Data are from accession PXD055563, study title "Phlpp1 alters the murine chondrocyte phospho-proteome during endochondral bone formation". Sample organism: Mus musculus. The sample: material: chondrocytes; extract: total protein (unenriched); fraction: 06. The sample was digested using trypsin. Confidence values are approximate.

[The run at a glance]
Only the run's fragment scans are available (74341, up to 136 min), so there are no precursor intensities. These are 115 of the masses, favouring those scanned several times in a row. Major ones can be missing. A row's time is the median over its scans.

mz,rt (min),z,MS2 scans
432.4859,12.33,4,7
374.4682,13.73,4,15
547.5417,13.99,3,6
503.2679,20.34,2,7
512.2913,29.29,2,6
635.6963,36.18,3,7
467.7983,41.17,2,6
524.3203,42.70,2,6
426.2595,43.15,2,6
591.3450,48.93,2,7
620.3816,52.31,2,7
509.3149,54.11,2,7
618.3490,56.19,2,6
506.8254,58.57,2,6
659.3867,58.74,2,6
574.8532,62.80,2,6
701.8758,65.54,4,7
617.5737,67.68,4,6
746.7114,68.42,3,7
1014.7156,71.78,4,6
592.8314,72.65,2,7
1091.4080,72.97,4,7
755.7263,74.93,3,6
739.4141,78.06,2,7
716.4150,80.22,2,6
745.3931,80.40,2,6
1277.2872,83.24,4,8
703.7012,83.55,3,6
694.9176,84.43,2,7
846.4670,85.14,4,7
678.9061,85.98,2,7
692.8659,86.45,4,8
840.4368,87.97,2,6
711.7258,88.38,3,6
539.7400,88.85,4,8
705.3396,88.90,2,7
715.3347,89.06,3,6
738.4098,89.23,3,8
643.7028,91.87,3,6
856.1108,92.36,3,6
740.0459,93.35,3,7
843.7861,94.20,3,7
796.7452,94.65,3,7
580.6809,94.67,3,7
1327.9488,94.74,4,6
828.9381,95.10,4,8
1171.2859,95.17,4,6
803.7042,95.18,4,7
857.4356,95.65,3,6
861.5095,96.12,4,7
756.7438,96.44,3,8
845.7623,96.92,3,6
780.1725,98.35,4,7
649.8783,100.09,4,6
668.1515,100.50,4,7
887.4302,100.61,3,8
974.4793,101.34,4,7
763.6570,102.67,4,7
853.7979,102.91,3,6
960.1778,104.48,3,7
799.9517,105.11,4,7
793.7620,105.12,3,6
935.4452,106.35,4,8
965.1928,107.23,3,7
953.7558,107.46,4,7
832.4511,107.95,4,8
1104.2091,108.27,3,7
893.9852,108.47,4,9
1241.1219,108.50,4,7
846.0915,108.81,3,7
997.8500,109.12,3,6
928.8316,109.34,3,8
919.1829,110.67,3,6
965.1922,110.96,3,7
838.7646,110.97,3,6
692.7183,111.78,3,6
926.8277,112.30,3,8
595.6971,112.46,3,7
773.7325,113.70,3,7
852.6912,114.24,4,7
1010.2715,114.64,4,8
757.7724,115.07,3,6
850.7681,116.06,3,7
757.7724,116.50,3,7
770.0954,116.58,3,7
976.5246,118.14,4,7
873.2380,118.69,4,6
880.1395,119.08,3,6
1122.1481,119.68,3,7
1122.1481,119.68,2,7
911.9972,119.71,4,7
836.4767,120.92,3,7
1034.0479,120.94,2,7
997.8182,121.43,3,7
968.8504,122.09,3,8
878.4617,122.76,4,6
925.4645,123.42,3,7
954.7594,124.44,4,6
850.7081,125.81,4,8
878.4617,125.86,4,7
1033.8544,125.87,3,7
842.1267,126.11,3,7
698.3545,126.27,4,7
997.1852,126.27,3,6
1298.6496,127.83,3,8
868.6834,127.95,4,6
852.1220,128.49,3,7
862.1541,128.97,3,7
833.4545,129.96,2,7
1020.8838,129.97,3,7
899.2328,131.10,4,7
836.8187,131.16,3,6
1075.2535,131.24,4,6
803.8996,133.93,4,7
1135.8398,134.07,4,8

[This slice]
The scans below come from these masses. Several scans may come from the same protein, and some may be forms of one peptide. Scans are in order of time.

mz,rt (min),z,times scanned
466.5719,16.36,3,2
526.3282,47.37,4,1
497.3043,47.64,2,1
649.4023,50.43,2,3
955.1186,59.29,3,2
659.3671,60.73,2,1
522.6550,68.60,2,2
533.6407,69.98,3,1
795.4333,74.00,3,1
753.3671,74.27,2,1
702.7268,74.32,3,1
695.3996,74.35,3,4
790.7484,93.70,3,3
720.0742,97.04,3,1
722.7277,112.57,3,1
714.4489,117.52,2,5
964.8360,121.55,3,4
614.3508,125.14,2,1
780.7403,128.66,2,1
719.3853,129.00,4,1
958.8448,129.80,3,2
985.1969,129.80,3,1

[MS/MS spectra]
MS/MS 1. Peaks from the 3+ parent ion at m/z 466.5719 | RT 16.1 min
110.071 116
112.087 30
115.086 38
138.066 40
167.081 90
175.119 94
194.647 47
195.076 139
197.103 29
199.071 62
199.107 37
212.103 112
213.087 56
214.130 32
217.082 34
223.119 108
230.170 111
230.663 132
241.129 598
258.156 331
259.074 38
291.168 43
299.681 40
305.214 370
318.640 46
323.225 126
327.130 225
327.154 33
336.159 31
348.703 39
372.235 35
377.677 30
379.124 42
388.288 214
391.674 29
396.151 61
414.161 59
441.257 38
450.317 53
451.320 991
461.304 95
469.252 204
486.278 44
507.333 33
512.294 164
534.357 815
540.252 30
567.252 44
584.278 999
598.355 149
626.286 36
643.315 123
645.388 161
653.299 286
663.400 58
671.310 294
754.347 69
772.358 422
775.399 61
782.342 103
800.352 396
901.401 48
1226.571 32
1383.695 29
What each peak is: 584.278 = b5+; 451.320 = y1+; 534.357 = y2-CH4SO+; 241.129 = b2-NH3+; 772.358 = a7+; 800.352 = b7+; 305.214 = cleaved tag; 258.156 = b2+; 671.310 = b6+; 653.299 = b6-H2O+; 327.130 = PND internal; 469.252 = b4+; 598.355 = y2+; 643.315 = a6+; 212.103 = PN internal; 782.342 = b7-H2O+; 199.071 = SE-H2O internal; 414.161 = PNDS internal; 663.400 = y3-CH4SO+; 567.252 = b5-NH3+; 291.168 = y2-NH3++; 299.681 = y2++; 441.257 = a4+; 217.082 = SE internal; 327.154 = b6-H2O++; 336.159 = b6++; 112.087 = immonium R-NH3; 391.674 = b7-H2O++
Suggested sequence: TRPNDSEM(+15.99)K(+304.21)
Certainty: high

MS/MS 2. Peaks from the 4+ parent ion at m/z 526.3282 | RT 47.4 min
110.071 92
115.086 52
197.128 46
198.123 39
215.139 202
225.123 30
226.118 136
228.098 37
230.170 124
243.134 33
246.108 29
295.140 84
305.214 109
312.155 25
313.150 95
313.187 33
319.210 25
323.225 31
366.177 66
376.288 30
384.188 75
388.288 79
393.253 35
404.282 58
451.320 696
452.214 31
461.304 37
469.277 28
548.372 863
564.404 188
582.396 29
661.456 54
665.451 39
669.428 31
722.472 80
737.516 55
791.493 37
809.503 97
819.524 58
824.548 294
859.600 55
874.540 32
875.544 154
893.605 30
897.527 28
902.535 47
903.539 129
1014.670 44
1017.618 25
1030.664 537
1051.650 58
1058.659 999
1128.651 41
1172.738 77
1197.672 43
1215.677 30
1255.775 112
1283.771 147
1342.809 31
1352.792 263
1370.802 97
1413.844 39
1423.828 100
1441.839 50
What each peak is: 1058.659 = b4+; 548.372 = y2+; 451.320 = y1+; 1030.664 = a4+; 824.548 = b2+; 1352.792 = b7-H2O+; 1283.771 = b6+; 226.118 = PQ internal; 1255.775 = a6+; 305.214 = cleaved tag; 1423.828 = b8-H2O+; 1370.802 = b7+; 313.150 = PQS internal; 110.071 = immonium H; 295.140 = PQS-H2O internal; 384.188 = PQSA internal; 1051.650 = parent++; 819.524 = y5+; 737.516 = b1+; 661.456 = y3+; 1441.839 = b8+; 198.123 = PQ-CO internal; 1413.844 = a8+; 461.304 = b3++; 1342.809 = a7+; 893.605 = a3+
Suggested sequence: (+304.21)-K(+304.21)SPHPQSALPK(+304.21)
Certainty: high

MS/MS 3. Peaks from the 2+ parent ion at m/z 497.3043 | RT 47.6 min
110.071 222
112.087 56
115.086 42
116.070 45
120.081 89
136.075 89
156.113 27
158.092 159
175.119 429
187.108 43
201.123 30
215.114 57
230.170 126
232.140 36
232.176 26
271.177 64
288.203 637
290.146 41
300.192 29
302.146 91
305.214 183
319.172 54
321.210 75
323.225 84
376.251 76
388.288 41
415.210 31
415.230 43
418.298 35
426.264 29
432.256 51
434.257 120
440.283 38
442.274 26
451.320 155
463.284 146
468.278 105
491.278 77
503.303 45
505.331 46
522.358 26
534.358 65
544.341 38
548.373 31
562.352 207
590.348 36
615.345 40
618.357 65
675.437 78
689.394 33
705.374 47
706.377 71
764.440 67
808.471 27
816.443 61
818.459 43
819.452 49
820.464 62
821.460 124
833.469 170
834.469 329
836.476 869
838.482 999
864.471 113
What each peak is: 175.119 = y1+; 562.352 = b3+; 305.214 = cleaved tag; 158.092 = y1-NH3+; 463.284 = b2+; 302.146 = y3-NH3+; 675.437 = b4+; 376.251 = b1+; 618.357 = y6+; 534.358 = a3+; 215.114 = y2-NH3+; 112.087 = immonium R-NH3; 319.172 = y3+; 432.256 = y4+; 415.230 = y4-NH3+; 544.341 = b3-H2O+; 232.140 = y2+; 300.192 = SVL internal
Suggested sequence: (+304.21)-ASVLSGR
Certainty: high

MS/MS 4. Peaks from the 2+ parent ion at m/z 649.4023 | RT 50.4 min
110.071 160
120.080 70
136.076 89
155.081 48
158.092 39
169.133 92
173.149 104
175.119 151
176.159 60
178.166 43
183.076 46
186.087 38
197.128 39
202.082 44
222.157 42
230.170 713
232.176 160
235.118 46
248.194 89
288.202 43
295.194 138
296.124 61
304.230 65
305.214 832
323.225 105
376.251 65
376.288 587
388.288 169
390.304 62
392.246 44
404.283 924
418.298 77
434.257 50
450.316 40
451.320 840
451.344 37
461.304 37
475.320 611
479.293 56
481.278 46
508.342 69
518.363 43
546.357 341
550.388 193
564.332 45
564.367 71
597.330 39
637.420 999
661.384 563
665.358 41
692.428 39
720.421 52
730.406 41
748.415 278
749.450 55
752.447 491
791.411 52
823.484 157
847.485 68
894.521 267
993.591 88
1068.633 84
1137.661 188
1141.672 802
What each peak is: 637.420 = y3+; 404.283 = b1+; 451.320 = y1+; 305.214 = cleaved tag; 475.320 = b2+; 376.288 = a1+; 661.384 = b4+; 752.447 = y4+; 546.357 = b3+; 748.415 = b5+; 894.521 = y6+; 550.388 = y2+; 823.484 = y5+; 847.485 = b6+; 720.421 = a5+; 518.363 = a3+; 730.406 = b5-H2O+
Suggested sequence: (+304.21)-VAAN(+0.98)SVK(+304.21)
Certainty: high

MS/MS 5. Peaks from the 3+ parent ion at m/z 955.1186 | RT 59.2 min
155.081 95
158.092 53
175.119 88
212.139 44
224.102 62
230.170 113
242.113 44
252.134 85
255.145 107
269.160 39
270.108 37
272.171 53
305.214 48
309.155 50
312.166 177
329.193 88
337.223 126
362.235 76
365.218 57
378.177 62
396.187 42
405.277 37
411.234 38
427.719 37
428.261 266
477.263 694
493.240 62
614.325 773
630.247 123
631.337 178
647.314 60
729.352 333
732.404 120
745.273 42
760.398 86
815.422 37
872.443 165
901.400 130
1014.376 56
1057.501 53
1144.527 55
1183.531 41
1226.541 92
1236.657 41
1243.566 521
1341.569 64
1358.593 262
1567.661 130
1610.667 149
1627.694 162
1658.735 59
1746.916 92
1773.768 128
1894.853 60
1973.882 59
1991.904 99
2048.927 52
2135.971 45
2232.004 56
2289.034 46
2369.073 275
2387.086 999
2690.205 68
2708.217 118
What each peak is: 2387.086 = y25+; 614.325 = y6+; 477.263 = b2+; 1243.566 = y12+; 729.352 = y7+; 2369.073 = y25-H2O+; 428.261 = y4+; 1358.593 = y13+; 631.337 = b4+; 312.166 = y3-NH3+; 872.443 = b7+; 1627.694 = y16+; 1610.667 = y16-NH3+; 901.400 = y9+; 255.145 = y2-NH3+; 1991.904 = y20+; 155.081 = PG internal; 1226.541 = y12-NH3+; 175.119 = y1+; 329.193 = y3+; 252.134 = PGP internal; 362.235 = b1+; 1341.569 = y13-NH3+; 493.240 = PGPSGP internal; 224.102 = GPS-H2O internal; 1894.853 = y19+; 1973.882 = y20-H2O+; 365.218 = PPGI internal; 2232.004 = b21-H2O+; 1057.501 = y10+; 272.171 = y2+; 158.092 = y1-NH3+; 2048.927 = y21+; 309.155 = GPPG internal; 305.214 = cleaved tag; 2289.034 = b22-H2O+; 2135.971 = y22+; 242.113 = GPS internal; 396.187 = PGPSG internal; 1236.657 = b11+; 411.234 = y4-NH3+; 270.108 = DPG internal; 815.422 = b6+
Suggested sequence: (+304.21)-GDPGPSGPPGIPGDDGERGDDGEVGPR
Certainty: high

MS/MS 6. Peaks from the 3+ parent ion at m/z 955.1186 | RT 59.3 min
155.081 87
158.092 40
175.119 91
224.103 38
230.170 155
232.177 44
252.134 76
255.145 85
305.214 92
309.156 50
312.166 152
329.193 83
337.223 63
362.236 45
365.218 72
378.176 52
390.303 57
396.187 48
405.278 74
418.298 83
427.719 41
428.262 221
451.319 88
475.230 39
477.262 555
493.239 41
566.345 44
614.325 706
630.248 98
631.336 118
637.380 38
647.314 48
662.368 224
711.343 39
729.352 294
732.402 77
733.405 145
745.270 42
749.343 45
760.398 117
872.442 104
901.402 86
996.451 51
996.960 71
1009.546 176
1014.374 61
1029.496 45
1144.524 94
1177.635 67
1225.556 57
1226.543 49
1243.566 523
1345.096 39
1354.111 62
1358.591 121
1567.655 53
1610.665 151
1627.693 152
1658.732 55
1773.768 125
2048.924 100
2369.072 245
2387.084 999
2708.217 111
Same precursor as scan 5 and at about the same time. Recurring here: that scan's y6+, y7+, y9+, y12+, y13+, y16+, y21+ and y25+.
What each peak is: 2387.084 = y25+; 614.325 = y6+; 477.262 = b2+; 1243.566 = y12+; 729.352 = y7+; 2369.072 = y25-H2O+; 428.262 = y4+; 312.166 = y3-NH3+; 1627.693 = y16+; 1610.665 = y16-NH3+; 1358.591 = y13+; 631.336 = b4+; 872.442 = b7+; 2048.924 = y21+; 305.214 = cleaved tag; 175.119 = y1+; 155.081 = PG internal; 901.402 = y9+; 255.145 = y2-NH3+; 329.193 = y3+; 252.134 = PGP internal; 365.218 = PPGI internal; 996.960 = y20++ isotope; 1225.556 = y12-H2O+; 996.451 = y20++; 309.156 = GPPG internal; 1226.543 = y12-NH3+; 396.187 = PGPSG internal; 362.236 = b1+; 493.239 = PGPSGP internal; 158.092 = y1-NH3+; 711.343 = y7-H2O+
Suggested sequence: (+304.21)-GDPGPSGPPGIPGDDGERGDDGEVGPR
Certainty: high

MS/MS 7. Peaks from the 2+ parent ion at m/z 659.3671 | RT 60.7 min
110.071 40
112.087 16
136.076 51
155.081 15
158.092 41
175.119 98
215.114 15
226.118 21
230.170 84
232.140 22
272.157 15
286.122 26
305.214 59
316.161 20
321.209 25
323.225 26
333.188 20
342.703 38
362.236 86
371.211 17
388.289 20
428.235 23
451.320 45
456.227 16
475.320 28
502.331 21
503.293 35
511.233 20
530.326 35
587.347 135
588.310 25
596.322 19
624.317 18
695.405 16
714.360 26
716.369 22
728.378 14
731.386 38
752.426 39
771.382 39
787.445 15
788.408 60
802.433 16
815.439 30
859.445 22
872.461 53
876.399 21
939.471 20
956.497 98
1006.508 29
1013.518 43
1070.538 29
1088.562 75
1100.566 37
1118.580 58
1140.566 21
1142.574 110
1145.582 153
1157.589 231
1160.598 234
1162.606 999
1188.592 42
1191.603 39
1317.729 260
What each peak is: 1317.729 = parent+; 587.347 = b4+; 175.119 = y1+; 956.497 = y10+; 362.236 = b1+; 788.408 = y8+; 305.214 = cleaved tag; 872.461 = b7+; 158.092 = y1-NH3+; 771.382 = y8-NH3+; 731.386 = y7+; 503.293 = y5+; 530.326 = b3+; 815.439 = b6+; 286.122 = GPM internal; 714.360 = y7-NH3+; 859.445 = y9+; 232.140 = y2+; 502.331 = a3+; 226.118 = PAG internal; 939.471 = y10-NH3+; 511.233 = PAGPMG internal; 316.161 = y3-NH3+; 333.188 = y3+; 112.087 = immonium R-NH3; 787.445 = a6+; 215.114 = y2-NH3+
Suggested sequence: (+304.21)-GPAGPMGLTGR
Certainty: high

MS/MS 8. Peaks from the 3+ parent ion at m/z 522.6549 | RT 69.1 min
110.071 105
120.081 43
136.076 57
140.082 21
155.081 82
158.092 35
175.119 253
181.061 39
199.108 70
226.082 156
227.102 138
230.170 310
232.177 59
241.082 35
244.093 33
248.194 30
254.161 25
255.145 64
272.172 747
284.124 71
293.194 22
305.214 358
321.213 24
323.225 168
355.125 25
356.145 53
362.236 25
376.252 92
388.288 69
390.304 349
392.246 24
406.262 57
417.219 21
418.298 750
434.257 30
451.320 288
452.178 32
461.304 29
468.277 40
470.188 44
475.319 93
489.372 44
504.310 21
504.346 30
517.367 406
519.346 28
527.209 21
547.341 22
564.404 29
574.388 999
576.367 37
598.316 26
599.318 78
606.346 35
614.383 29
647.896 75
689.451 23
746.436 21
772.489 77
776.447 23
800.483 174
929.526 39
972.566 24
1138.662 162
What each peak is: none made
Suggested sequence: unknown

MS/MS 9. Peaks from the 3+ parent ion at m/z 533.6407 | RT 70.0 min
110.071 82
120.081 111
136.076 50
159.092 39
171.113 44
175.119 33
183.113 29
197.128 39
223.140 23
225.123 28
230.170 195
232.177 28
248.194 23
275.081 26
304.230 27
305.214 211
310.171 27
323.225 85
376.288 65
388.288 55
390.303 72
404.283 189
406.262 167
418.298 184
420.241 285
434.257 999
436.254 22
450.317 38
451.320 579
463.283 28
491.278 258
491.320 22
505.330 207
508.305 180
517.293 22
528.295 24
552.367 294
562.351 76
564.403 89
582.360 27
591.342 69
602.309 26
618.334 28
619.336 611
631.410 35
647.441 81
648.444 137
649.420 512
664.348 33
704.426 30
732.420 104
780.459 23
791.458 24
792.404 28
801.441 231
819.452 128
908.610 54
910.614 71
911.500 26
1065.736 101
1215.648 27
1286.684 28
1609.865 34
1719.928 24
What each peak is: 619.336 = b3+; 451.320 = y1+; 649.420 = y3+; 552.367 = y2+; 420.241 = b1+; 491.278 = b2+; 801.441 = b5-H2O+; 305.214 = cleaved tag; 819.452 = b5+; 732.420 = b4+; 591.342 = a3+; 631.410 = y3-H2O+; 704.426 = a4+; 463.283 = a2+; 602.309 = b3-NH3+; 791.458 = a5+; 780.459 = y4+
Suggested sequence: (+304.21)-DAQLSMPTK(+304.21)
Certainty: high

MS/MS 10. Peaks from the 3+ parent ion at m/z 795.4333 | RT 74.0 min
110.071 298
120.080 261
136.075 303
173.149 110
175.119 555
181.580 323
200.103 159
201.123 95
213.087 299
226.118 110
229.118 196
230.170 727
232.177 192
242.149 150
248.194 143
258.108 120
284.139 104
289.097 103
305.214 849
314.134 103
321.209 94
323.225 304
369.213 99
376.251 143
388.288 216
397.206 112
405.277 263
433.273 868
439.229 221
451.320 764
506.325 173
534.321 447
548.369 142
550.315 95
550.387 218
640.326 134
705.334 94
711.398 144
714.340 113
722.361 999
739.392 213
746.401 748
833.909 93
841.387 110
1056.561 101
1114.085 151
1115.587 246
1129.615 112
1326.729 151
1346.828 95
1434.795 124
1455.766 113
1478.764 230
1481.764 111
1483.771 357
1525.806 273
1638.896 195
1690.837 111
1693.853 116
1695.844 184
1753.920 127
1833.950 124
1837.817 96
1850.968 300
What each peak is: 722.361 = y5+; 433.273 = b1+; 305.214 = cleaved tag; 746.401 = b4+; 175.119 = y1+; 534.321 = b2+; 136.075 = immonium Y; 1850.968 = y13+; 1525.806 = y10+; 405.277 = a1+; 439.229 = y3+; 1638.896 = y11+; 506.325 = a2+; 1753.920 = y12+; 1833.950 = y13-NH3+; 397.206 = PDLA internal; 314.134 = TPD internal; 705.334 = y5-NH3+
Suggested sequence: (+304.21)-QTPDLAENGK(+304.21)PWTYR
Certainty: high

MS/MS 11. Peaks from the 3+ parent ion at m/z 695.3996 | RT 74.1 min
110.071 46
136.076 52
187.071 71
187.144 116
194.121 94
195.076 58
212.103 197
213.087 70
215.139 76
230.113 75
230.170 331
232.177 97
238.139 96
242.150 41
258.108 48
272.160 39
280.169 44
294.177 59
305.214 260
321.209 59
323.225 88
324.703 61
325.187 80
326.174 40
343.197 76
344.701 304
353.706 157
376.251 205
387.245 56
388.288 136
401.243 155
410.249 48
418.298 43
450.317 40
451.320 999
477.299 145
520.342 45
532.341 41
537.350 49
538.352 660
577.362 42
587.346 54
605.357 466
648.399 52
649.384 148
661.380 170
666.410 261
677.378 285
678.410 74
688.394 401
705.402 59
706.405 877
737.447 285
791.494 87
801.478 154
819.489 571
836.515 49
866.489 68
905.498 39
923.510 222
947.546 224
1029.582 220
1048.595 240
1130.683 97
What each peak is: 451.320 = y1+; 706.405 = b4+; 538.352 = y2+; 819.489 = b5+; 605.357 = b3+; 688.394 = b4-H2O+; 737.447 = y4+; 666.410 = y3+; 305.214 = cleaved tag; 1048.595 = b7+; 947.546 = b6+; 923.510 = y6+; 376.251 = b1+; 212.103 = TQ-H2O internal; 801.478 = b5-H2O+; 649.384 = y3-NH3+; 477.299 = b2+; 187.144 = TL-CO internal; 791.494 = a5+; 325.187 = QTL-H2O internal; 215.139 = TL internal; 343.197 = QTL internal; 230.113 = TQ internal; 678.410 = a4+; 187.071 = GE internal; 866.489 = y5+; 324.703 = y3-H2O++; 587.346 = b3-H2O+; 648.399 = y3-H2O+; 258.108 = GEA internal; 520.342 = y2-H2O+; 577.362 = a3+; 242.150 = LQ internal; 272.160 = TLG internal; 905.498 = y6-H2O+
Suggested sequence: (+304.21)-ATQTLQTLGEAQSK(+304.21)
Certainty: high

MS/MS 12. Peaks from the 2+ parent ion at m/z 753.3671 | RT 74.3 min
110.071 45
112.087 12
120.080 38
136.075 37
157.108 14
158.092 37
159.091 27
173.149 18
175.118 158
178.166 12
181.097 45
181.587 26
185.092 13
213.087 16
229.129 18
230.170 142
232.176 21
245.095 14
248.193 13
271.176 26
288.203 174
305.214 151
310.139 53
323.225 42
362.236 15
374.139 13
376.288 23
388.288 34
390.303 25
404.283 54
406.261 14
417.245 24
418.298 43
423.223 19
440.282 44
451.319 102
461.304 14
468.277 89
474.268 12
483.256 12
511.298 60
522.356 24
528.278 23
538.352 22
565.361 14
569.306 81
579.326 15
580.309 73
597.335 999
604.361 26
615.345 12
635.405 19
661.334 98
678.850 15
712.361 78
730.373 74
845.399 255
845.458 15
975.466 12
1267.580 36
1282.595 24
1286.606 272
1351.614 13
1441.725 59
What each peak is: 597.335 = b2-H2O+; 845.399 = b4+; 288.203 = y2+; 175.118 = y1+; 305.214 = cleaved tag; 661.334 = y5+; 468.277 = b1+; 712.361 = b3-H2O+; 730.373 = b3+; 440.282 = a1+; 120.080 = immonium F; 136.075 = immonium Y; 158.092 = y1-NH3+; 271.176 = y2-NH3+; 417.245 = y3+; 213.087 = DP internal; 245.095 = PM(+15.99) internal; 157.108 = y1-H2O+; 185.092 = DP-CO internal; 374.139 = PM(+15.99)E internal; 112.087 = immonium R-NH3; 615.345 = b2+
Suggested sequence: (+304.21)-YFDDPM(+15.99)ELR
Certainty: high

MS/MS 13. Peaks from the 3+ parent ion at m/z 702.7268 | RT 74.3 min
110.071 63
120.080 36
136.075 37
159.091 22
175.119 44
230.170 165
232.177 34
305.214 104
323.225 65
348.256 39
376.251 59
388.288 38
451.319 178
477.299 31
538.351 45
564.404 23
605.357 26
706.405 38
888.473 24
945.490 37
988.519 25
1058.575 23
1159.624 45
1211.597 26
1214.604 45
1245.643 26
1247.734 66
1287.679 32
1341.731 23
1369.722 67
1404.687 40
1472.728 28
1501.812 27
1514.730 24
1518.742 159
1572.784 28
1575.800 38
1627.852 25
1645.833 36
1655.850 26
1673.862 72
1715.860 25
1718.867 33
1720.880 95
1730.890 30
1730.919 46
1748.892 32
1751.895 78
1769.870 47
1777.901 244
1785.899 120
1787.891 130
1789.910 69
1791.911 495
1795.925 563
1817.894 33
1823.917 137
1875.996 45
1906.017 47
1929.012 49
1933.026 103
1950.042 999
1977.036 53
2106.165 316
What each peak is: 2106.165 = parent+; 451.319 = y1+; 305.214 = cleaved tag; 1369.722 = b10+; 376.251 = b1+; 1730.919 = y13+; 538.351 = y2+; 1159.624 = y8+; 348.256 = a1+; 706.405 = b4+; 945.490 = y6+; 1287.679 = y9+; 477.299 = b2+; 1501.812 = y11+; 605.357 = b3+; 1655.850 = b13+; 1627.852 = a13+; 888.473 = y5+; 1058.575 = y7+; 1341.731 = a10+
Suggested sequence: (+304.21)-ATQTLQTLGEAQSK(+304.21) plus a sodium ion in place of a proton (+21.982 Da), site not determined
Certainty: low

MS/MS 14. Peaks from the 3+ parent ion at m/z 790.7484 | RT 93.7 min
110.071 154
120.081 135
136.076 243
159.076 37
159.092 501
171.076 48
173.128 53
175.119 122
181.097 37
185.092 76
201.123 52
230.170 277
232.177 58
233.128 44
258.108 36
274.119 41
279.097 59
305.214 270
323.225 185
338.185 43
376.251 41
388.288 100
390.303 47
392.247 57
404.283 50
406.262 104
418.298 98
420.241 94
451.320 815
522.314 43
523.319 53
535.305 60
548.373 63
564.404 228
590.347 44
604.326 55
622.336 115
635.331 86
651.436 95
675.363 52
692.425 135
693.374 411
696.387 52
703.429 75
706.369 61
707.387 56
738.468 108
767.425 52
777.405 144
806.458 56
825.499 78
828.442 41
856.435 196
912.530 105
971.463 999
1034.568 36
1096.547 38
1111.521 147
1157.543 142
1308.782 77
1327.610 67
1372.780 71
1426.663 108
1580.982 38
What each peak is: 971.463 = b6+; 451.320 = y1+; 159.092 = immonium W; 693.374 = b4+; 305.214 = cleaved tag; 136.076 = immonium Y; 564.404 = y2+; 856.435 = b5+; 1157.543 = b7+; 622.336 = b3+; 738.468 = y4+; 912.530 = y6+; 406.262 = b1+; 651.436 = y3+; 825.499 = y5+; 1327.610 = b9-H2O+; 535.305 = b2+; 279.097 = YD internal; 604.326 = b3-H2O+; 173.128 = SL-CO internal; 675.363 = b4-H2O+; 201.123 = SL internal; 828.442 = a5+; 159.076 = SA internal
Suggested sequence: (+304.21)-TESAYDWTSLSSSSIK(+304.21)
Certainty: high

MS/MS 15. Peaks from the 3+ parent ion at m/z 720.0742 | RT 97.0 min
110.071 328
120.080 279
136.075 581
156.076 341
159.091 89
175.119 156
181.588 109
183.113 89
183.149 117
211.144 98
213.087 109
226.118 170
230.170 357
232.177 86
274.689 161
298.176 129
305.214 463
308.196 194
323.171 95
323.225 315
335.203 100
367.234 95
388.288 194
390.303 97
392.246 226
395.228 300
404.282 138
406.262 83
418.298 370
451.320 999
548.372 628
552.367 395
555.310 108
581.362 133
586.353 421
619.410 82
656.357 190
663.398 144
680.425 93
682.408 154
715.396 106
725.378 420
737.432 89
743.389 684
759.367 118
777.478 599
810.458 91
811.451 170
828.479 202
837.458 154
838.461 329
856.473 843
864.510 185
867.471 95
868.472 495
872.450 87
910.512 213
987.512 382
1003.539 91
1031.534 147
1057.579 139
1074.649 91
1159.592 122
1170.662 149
What each peak is: 451.320 = y1+; 856.473 = b5+; 743.389 = b4+; 777.478 = y4+; 136.075 = immonium Y; 305.214 = cleaved tag; 586.353 = y8++; 725.378 = b4-H2O+; 552.367 = y2+; 987.512 = b6+; 838.461 = b5-H2O+; 395.228 = PPLS internal; 392.246 = b1+; 828.479 = a5+; 308.196 = PPL internal; 656.357 = b3+; 864.510 = y5+; 226.118 = PQ internal; 663.398 = y3-NH3+; 298.176 = PLS internal; 183.149 = PL-CO internal; 555.310 = b2+; 715.396 = a4+; 211.144 = PL internal; 680.425 = y3+; 1074.649 = y7+
Suggested sequence: (+304.21)-SYTSLMPPLSPQTK(+304.21)
Certainty: high

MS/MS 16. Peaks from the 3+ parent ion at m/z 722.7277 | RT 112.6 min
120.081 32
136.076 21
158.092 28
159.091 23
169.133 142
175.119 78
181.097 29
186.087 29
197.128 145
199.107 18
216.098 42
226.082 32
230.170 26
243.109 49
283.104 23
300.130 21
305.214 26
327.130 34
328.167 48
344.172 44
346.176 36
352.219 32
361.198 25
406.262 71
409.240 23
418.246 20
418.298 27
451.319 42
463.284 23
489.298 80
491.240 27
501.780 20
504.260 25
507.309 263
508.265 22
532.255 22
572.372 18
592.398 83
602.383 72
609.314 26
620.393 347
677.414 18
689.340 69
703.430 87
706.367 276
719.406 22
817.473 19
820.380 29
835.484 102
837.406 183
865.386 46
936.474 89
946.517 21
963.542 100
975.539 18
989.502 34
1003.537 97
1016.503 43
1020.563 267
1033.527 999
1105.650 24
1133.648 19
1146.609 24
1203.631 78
What each peak is: 1033.527 = y8+; 620.393 = b3+; 706.367 = y5+; 1020.563 = b7+; 507.309 = b2+; 837.406 = y6+; 197.128 = PV internal; 169.133 = PV-CO internal; 835.484 = b5+; 963.542 = b6+; 1003.537 = b7-NH3+; 936.474 = y7+; 703.430 = b4-H2O+; 592.398 = a3+; 489.298 = b2-H2O+; 1203.631 = y10+; 175.119 = y1+; 602.383 = b3-H2O+; 406.262 = b1+; 689.340 = y5-NH3+; 243.109 = NQ internal; 328.167 = PVM internal; 344.172 = y2-NH3+; 1016.503 = y8-NH3+; 216.098 = TN internal; 346.176 = PTF internal; 120.081 = immonium F; 186.087 = QG internal; 181.097 = PT-H2O internal; 820.380 = y6-NH3+; 158.092 = y1-NH3+; 491.240 = y3-NH3+; 609.314 = y4+; 305.214 = cleaved tag; 361.198 = y2+; 1105.650 = a8+; 1146.609 = y9+; 159.091 = immonium W; 532.255 = PTFW internal; 508.265 = y3+; 300.130 = NQG internal; 946.517 = b6-NH3+; 1133.648 = b8+; 817.473 = b5-H2O+; 199.107 = PT internal
Suggested sequence: (+304.21)-TTITNQGLPVMPTFWR
Certainty: high

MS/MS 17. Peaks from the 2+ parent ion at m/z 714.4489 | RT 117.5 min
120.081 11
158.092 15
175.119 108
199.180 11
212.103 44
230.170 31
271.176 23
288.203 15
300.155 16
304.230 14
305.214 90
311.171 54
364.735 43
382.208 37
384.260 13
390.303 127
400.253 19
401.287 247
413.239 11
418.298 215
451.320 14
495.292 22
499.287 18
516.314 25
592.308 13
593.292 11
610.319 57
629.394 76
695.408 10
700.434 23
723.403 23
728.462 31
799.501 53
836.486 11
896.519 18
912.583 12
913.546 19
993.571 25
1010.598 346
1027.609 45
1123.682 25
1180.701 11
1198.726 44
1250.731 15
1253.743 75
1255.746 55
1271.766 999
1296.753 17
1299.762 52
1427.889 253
What each peak is: 1010.598 = y9+; 1427.889 = parent+; 401.287 = y3+; 418.298 = b1+; 390.303 = a1+; 175.119 = y1+; 305.214 = cleaved tag; 629.394 = b3+; 610.319 = PNVALD internal; 311.171 = PNV internal; 799.501 = b5+; 1027.609 = b7+; 212.103 = PN internal; 382.208 = PNVA internal; 728.462 = b4+; 993.571 = y9-NH3+; 516.314 = y4+; 271.176 = y2-NH3+; 700.434 = y6+; 495.292 = PNVAL internal; 913.546 = y8+; 400.253 = y7++; 499.287 = y4-NH3+; 896.519 = y8-NH3+; 300.155 = ALD internal; 158.092 = y1-NH3+; 288.203 = y2+; 384.260 = y3-NH3+; 912.583 = b6+; 413.239 = ALDL internal
Suggested sequence: (+304.21)-LPNVALDLLR
Certainty: high

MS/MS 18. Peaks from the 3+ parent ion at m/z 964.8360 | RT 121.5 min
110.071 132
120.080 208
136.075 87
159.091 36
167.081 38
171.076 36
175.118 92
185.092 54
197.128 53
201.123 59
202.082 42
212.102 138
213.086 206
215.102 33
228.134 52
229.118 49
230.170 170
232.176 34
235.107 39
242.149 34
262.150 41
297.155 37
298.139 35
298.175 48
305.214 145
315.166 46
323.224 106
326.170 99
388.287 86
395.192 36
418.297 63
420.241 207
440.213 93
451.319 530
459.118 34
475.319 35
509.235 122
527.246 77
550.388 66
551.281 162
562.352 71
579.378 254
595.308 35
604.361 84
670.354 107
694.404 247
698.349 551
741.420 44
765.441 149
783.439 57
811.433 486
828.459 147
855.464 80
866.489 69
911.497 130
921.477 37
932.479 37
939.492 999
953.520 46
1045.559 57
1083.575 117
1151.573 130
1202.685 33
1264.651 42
What each peak is: 939.492 = b5+; 698.349 = b3+; 451.319 = y1+; 811.433 = b4+; 579.378 = y2+; 694.404 = y3+; 120.080 = immonium F; 420.241 = b1+; 213.086 = PD internal; 551.281 = b2+; 765.441 = y4+; 305.214 = cleaved tag; 1151.573 = b7+; 911.497 = a5+; 670.354 = a3+; 326.170 = PDL internal; 440.213 = PDLN internal; 527.246 = PDLNS internal; 562.352 = y2-NH3+; 866.489 = y5+; 201.123 = SL internal; 783.439 = a4+; 185.092 = PD-CO internal; 228.134 = LN internal; 229.118 = DL internal; 953.520 = y6+; 315.166 = LNS internal; 1264.651 = b8+; 202.082 = NS internal; 235.107 = FS internal; 921.477 = b5-H2O+; 297.155 = LNS-H2O internal; 242.149 = LQ internal; 215.102 = VD internal
Suggested sequence: (+304.21)-DMFLQPDLNSLVDFSTAN(+0.98)QK(+304.21)
Certainty: high

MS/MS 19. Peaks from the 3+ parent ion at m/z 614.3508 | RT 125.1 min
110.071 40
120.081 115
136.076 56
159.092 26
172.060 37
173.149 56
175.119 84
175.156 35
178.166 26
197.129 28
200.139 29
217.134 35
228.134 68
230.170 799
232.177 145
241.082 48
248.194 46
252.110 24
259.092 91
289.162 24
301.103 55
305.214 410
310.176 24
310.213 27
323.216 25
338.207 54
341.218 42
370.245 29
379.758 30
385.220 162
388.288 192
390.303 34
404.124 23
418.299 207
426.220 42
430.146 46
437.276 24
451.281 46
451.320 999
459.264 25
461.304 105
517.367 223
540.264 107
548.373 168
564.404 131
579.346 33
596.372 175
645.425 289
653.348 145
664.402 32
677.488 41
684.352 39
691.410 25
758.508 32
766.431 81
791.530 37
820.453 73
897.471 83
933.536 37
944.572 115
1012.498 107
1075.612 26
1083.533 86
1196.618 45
What each peak is: 305.214 = cleaved tag; 645.425 = b3+; 517.367 = b2+; 418.299 = b1+; 653.348 = y5+; 944.572 = b6+; 540.264 = y4+; 1012.498 = y8+; 1083.533 = y9+; 175.119 = y1+; 897.471 = y7+; 766.431 = y6+; 1196.618 = y10+; 426.220 = y3+; 341.218 = VQL internal; 110.071 = immonium H; 390.303 = a1+; 758.508 = b4+; 1075.612 = b7+; 289.162 = y2+
Suggested sequence: (+304.21)-LVQLADMLLNHNR
Certainty: high

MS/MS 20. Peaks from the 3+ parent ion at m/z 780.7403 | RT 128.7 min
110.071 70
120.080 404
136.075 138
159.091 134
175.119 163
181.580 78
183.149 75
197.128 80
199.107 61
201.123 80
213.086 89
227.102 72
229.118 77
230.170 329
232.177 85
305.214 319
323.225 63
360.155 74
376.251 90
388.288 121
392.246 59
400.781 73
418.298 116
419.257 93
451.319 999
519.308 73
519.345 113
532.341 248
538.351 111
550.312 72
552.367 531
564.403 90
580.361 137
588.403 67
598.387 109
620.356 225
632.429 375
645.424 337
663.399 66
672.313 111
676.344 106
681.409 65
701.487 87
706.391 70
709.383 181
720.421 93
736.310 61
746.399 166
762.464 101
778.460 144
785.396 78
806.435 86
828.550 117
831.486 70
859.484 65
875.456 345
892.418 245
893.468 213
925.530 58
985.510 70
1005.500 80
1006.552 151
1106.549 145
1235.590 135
What each peak is: 875.456 = b5-H2O+; 305.214 = cleaved tag; 892.418 = y7+; 620.356 = b3+; 893.468 = b5+; 175.119 = y1+; 1006.552 = b6+; 1106.549 = y9+; 1235.590 = y10+; 159.091 = immonium W; 676.344 = y5+; 806.435 = b4+; 1005.500 = y8+; 392.246 = b1+
Suggested sequence: (+304.21)-SLDWSLVETISELQMER
Certainty: high

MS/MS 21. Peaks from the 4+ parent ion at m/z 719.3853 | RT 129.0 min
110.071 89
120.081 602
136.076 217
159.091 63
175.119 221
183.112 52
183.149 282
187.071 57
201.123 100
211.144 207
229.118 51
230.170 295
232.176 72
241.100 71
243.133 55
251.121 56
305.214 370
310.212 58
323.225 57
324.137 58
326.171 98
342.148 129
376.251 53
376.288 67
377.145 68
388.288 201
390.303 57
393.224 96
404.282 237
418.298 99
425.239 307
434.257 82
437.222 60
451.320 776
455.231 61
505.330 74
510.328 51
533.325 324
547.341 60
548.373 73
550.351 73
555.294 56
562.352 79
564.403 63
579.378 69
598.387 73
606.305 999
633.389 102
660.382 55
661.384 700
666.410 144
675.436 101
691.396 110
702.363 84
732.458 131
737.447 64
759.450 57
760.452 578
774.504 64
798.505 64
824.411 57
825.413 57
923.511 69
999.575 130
What each peak is: 451.320 = y1+; 661.384 = b3+; 120.081 = immonium F; 760.452 = b4+; 305.214 = cleaved tag; 533.325 = b2+; 425.239 = y5-NH3++; 183.149 = PI-CO internal; 404.282 = b1+; 211.144 = PI internal; 666.410 = y3+; 732.458 = a4+; 633.389 = a3+; 201.123 = DI-CO internal; 562.352 = y2-NH3+; 505.330 = a2+; 923.511 = y6+; 579.378 = y2+; 377.145 = FND internal; 376.288 = a1+; 737.447 = y4+; 310.212 = VPI internal; 187.071 = GE internal; 229.118 = DI internal
Suggested sequence: (+304.21)-VEQVPIVDIMFNDFGEASQK(+304.21)
Certainty: fairly high

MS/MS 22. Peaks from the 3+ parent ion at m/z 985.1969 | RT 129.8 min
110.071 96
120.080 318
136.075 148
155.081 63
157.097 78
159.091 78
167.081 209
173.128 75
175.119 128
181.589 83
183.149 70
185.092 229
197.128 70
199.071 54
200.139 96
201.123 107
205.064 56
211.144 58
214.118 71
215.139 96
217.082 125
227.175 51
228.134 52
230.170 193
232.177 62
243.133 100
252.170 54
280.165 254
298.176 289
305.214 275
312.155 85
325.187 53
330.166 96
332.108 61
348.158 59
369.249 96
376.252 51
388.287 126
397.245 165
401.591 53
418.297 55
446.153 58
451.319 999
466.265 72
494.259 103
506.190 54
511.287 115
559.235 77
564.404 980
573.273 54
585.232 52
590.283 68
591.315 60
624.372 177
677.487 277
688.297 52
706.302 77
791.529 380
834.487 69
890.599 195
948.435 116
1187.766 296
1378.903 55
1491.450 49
What each peak is: 451.319 = y1+; 564.404 = y2+; 791.529 = y4+; 120.080 = immonium F; 1187.766 = y8+; 298.176 = IPS internal; 677.487 = y3+; 305.214 = cleaved tag; 280.165 = IPS-H2O internal; 185.092 = PS internal; 167.081 = PS-H2O internal; 890.599 = y5+; 624.372 = PSLVNI internal; 397.245 = PSLV internal; 217.082 = ES internal; 948.435 = b9+; 511.287 = PSLVN internal; 201.123 = SL internal; 243.133 = b2+; 200.139 = NI-CO internal; 330.166 = b3+; 215.139 = a2+; 312.155 = b3-H2O+; 157.097 = PS-CO internal; 173.128 = SL-CO internal; 214.118 = VN internal; 183.149 = IP-CO internal; 590.283 = b5+; 332.108 = SED internal; 348.158 = SLM(+15.99) internal; 446.153 = SEDN internal; 211.144 = IP internal; 205.064 = M(+15.99)G internal; 199.071 = ES-H2O internal; 325.187 = NIP internal; 228.134 = NI internal; 227.175 = IL internal
Suggested sequence: LESLM(+15.99)GSVDLFSEDNIPSLVNILK(+304.21)
Certainty: fairly high

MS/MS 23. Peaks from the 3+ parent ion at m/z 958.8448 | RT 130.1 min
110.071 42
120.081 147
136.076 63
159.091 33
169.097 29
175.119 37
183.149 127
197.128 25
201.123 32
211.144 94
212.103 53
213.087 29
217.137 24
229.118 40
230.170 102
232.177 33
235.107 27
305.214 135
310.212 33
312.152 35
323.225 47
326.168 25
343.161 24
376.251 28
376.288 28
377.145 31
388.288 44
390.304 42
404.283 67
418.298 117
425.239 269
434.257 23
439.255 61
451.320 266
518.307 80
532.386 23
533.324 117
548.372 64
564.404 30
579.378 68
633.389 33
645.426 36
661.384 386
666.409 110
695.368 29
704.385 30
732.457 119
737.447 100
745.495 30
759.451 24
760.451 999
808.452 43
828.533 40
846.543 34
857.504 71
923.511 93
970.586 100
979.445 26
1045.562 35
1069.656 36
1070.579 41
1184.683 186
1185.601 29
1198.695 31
Same neutral mass as scan 21, in a different charge state. The peaks in common include that scan's b2+, b3+, b4+, y1+, y2+, y3+, y4+ and y6+.
What each peak is: 760.451 = b4+; 661.384 = b3+; 425.239 = y5-NH3++; 451.320 = y1+; 1184.683 = b8+; 120.081 = immonium F; 305.214 = cleaved tag; 183.149 = PI-CO internal; 732.457 = a4+; 533.324 = b2+; 666.409 = y3+; 970.586 = b6+; 737.447 = y4+; 211.144 = PI internal; 923.511 = y6+; 857.504 = b5+; 579.378 = y2+; 404.283 = b1+; 1070.579 = y7+; 229.118 = DI internal; 1069.656 = b7+; 633.389 = a3+; 310.212 = VPI internal; 201.123 = DI-CO internal; 377.145 = FND internal; 1185.601 = y8+; 376.288 = a1+; 197.128 = VP internal
Suggested sequence: (+304.21)-VEQVPIVDIMFNDFGEASQK(+304.21)
Certainty: high

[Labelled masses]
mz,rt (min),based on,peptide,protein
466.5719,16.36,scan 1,TRPNDSEM(+15.99)K(+304.21),Mybbp1a
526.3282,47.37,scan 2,(+304.21)-K(+304.21)SPHPQSALPK(+304.21),Mybbp1a
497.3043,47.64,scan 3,(+304.21)-ASVLSGR,Raph1
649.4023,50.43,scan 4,(+304.21)-VAAN(+0.98)SVK(+304.21),Mybbp1a
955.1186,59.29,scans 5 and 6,(+304.21)-GDPGPSGPPGIPGDDGERGDDGEVGPR,Col5a1
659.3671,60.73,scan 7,(+304.21)-GPAGPMGLTGR,Col5a1
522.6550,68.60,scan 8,unlabelled,-
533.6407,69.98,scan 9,(+304.21)-DAQLSMPTK(+304.21),Col5a1
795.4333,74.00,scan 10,(+304.21)-QTPDLAENGK(+304.21)PWTYR,Mybbp1a
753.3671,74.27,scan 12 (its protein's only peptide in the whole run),(+304.21)-YFDDPM(+15.99)ELR,Arfgap3 (rests on one peptide)
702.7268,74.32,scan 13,(+304.21)-ATQTLQTLGEAQSK(+304.21) with a sodium ion in place of a proton (+21.982 Da) (unlocalised) (only a guess),"Mybbp1a, if the peptide is right"
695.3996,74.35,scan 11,(+304.21)-ATQTLQTLGEAQSK(+304.21),Mybbp1a
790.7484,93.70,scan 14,(+304.21)-TESAYDWTSLSSSSIK(+304.21),Raph1
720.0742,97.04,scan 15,(+304.21)-SYTSLMPPLSPQTK(+304.21),Raph1
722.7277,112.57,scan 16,(+304.21)-TTITNQGLPVMPTFWR,Mybbp1a
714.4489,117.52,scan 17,(+304.21)-LPNVALDLLR,Mybbp1a
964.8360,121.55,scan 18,(+304.21)-DMFLQPDLNSLVDFSTAN(+0.98)QK(+304.21),Mybbp1a
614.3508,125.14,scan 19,(+304.21)-LVQLADMLLNHNR,Mybbp1a
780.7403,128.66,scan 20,(+304.21)-SLDWSLVETISELQMER,Raph1
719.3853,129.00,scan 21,(+304.21)-VEQVPIVDIMFNDFGEASQK(+304.21),Col5a1
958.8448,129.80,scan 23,(+304.21)-VEQVPIVDIMFNDFGEASQK(+304.21),Col5a1
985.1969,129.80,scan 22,LESLM(+15.99)GSVDLFSEDNIPSLVNILK(+304.21),Mybbp1a

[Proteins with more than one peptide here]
- Scans 1, 2, 4, 10, 11, 16, 17, 18, 19 and 22: 10 peptides of Myb-binding protein 1A (Mybbp1a, Q7TPV4). These scans cover residues 61-69, 227-257, 262-271, 376-391, 410-429, 528-555, 1060-1073 and 1302-1312 of its 1344 residues. Scan 13 may belong here too.
- Scans 3, 14, 15 and 20: 4 peptides of Ras association (RalGDS/AF-6) and pleckstrin homology domains 1 (Raph1, F2Z3U3). These scans cover residues 310-326, 521-536, 602-615 and 1065-1071 of its 1266 residues.
- Scans 5, 6, 7, 9, 21 and 23: 4 peptides of Collagen alpha-1(V) chain (Col5a1, O88207). These scans cover residues 80-88, 559-569, 646-672 and 1807-1826 of its 1838 residues.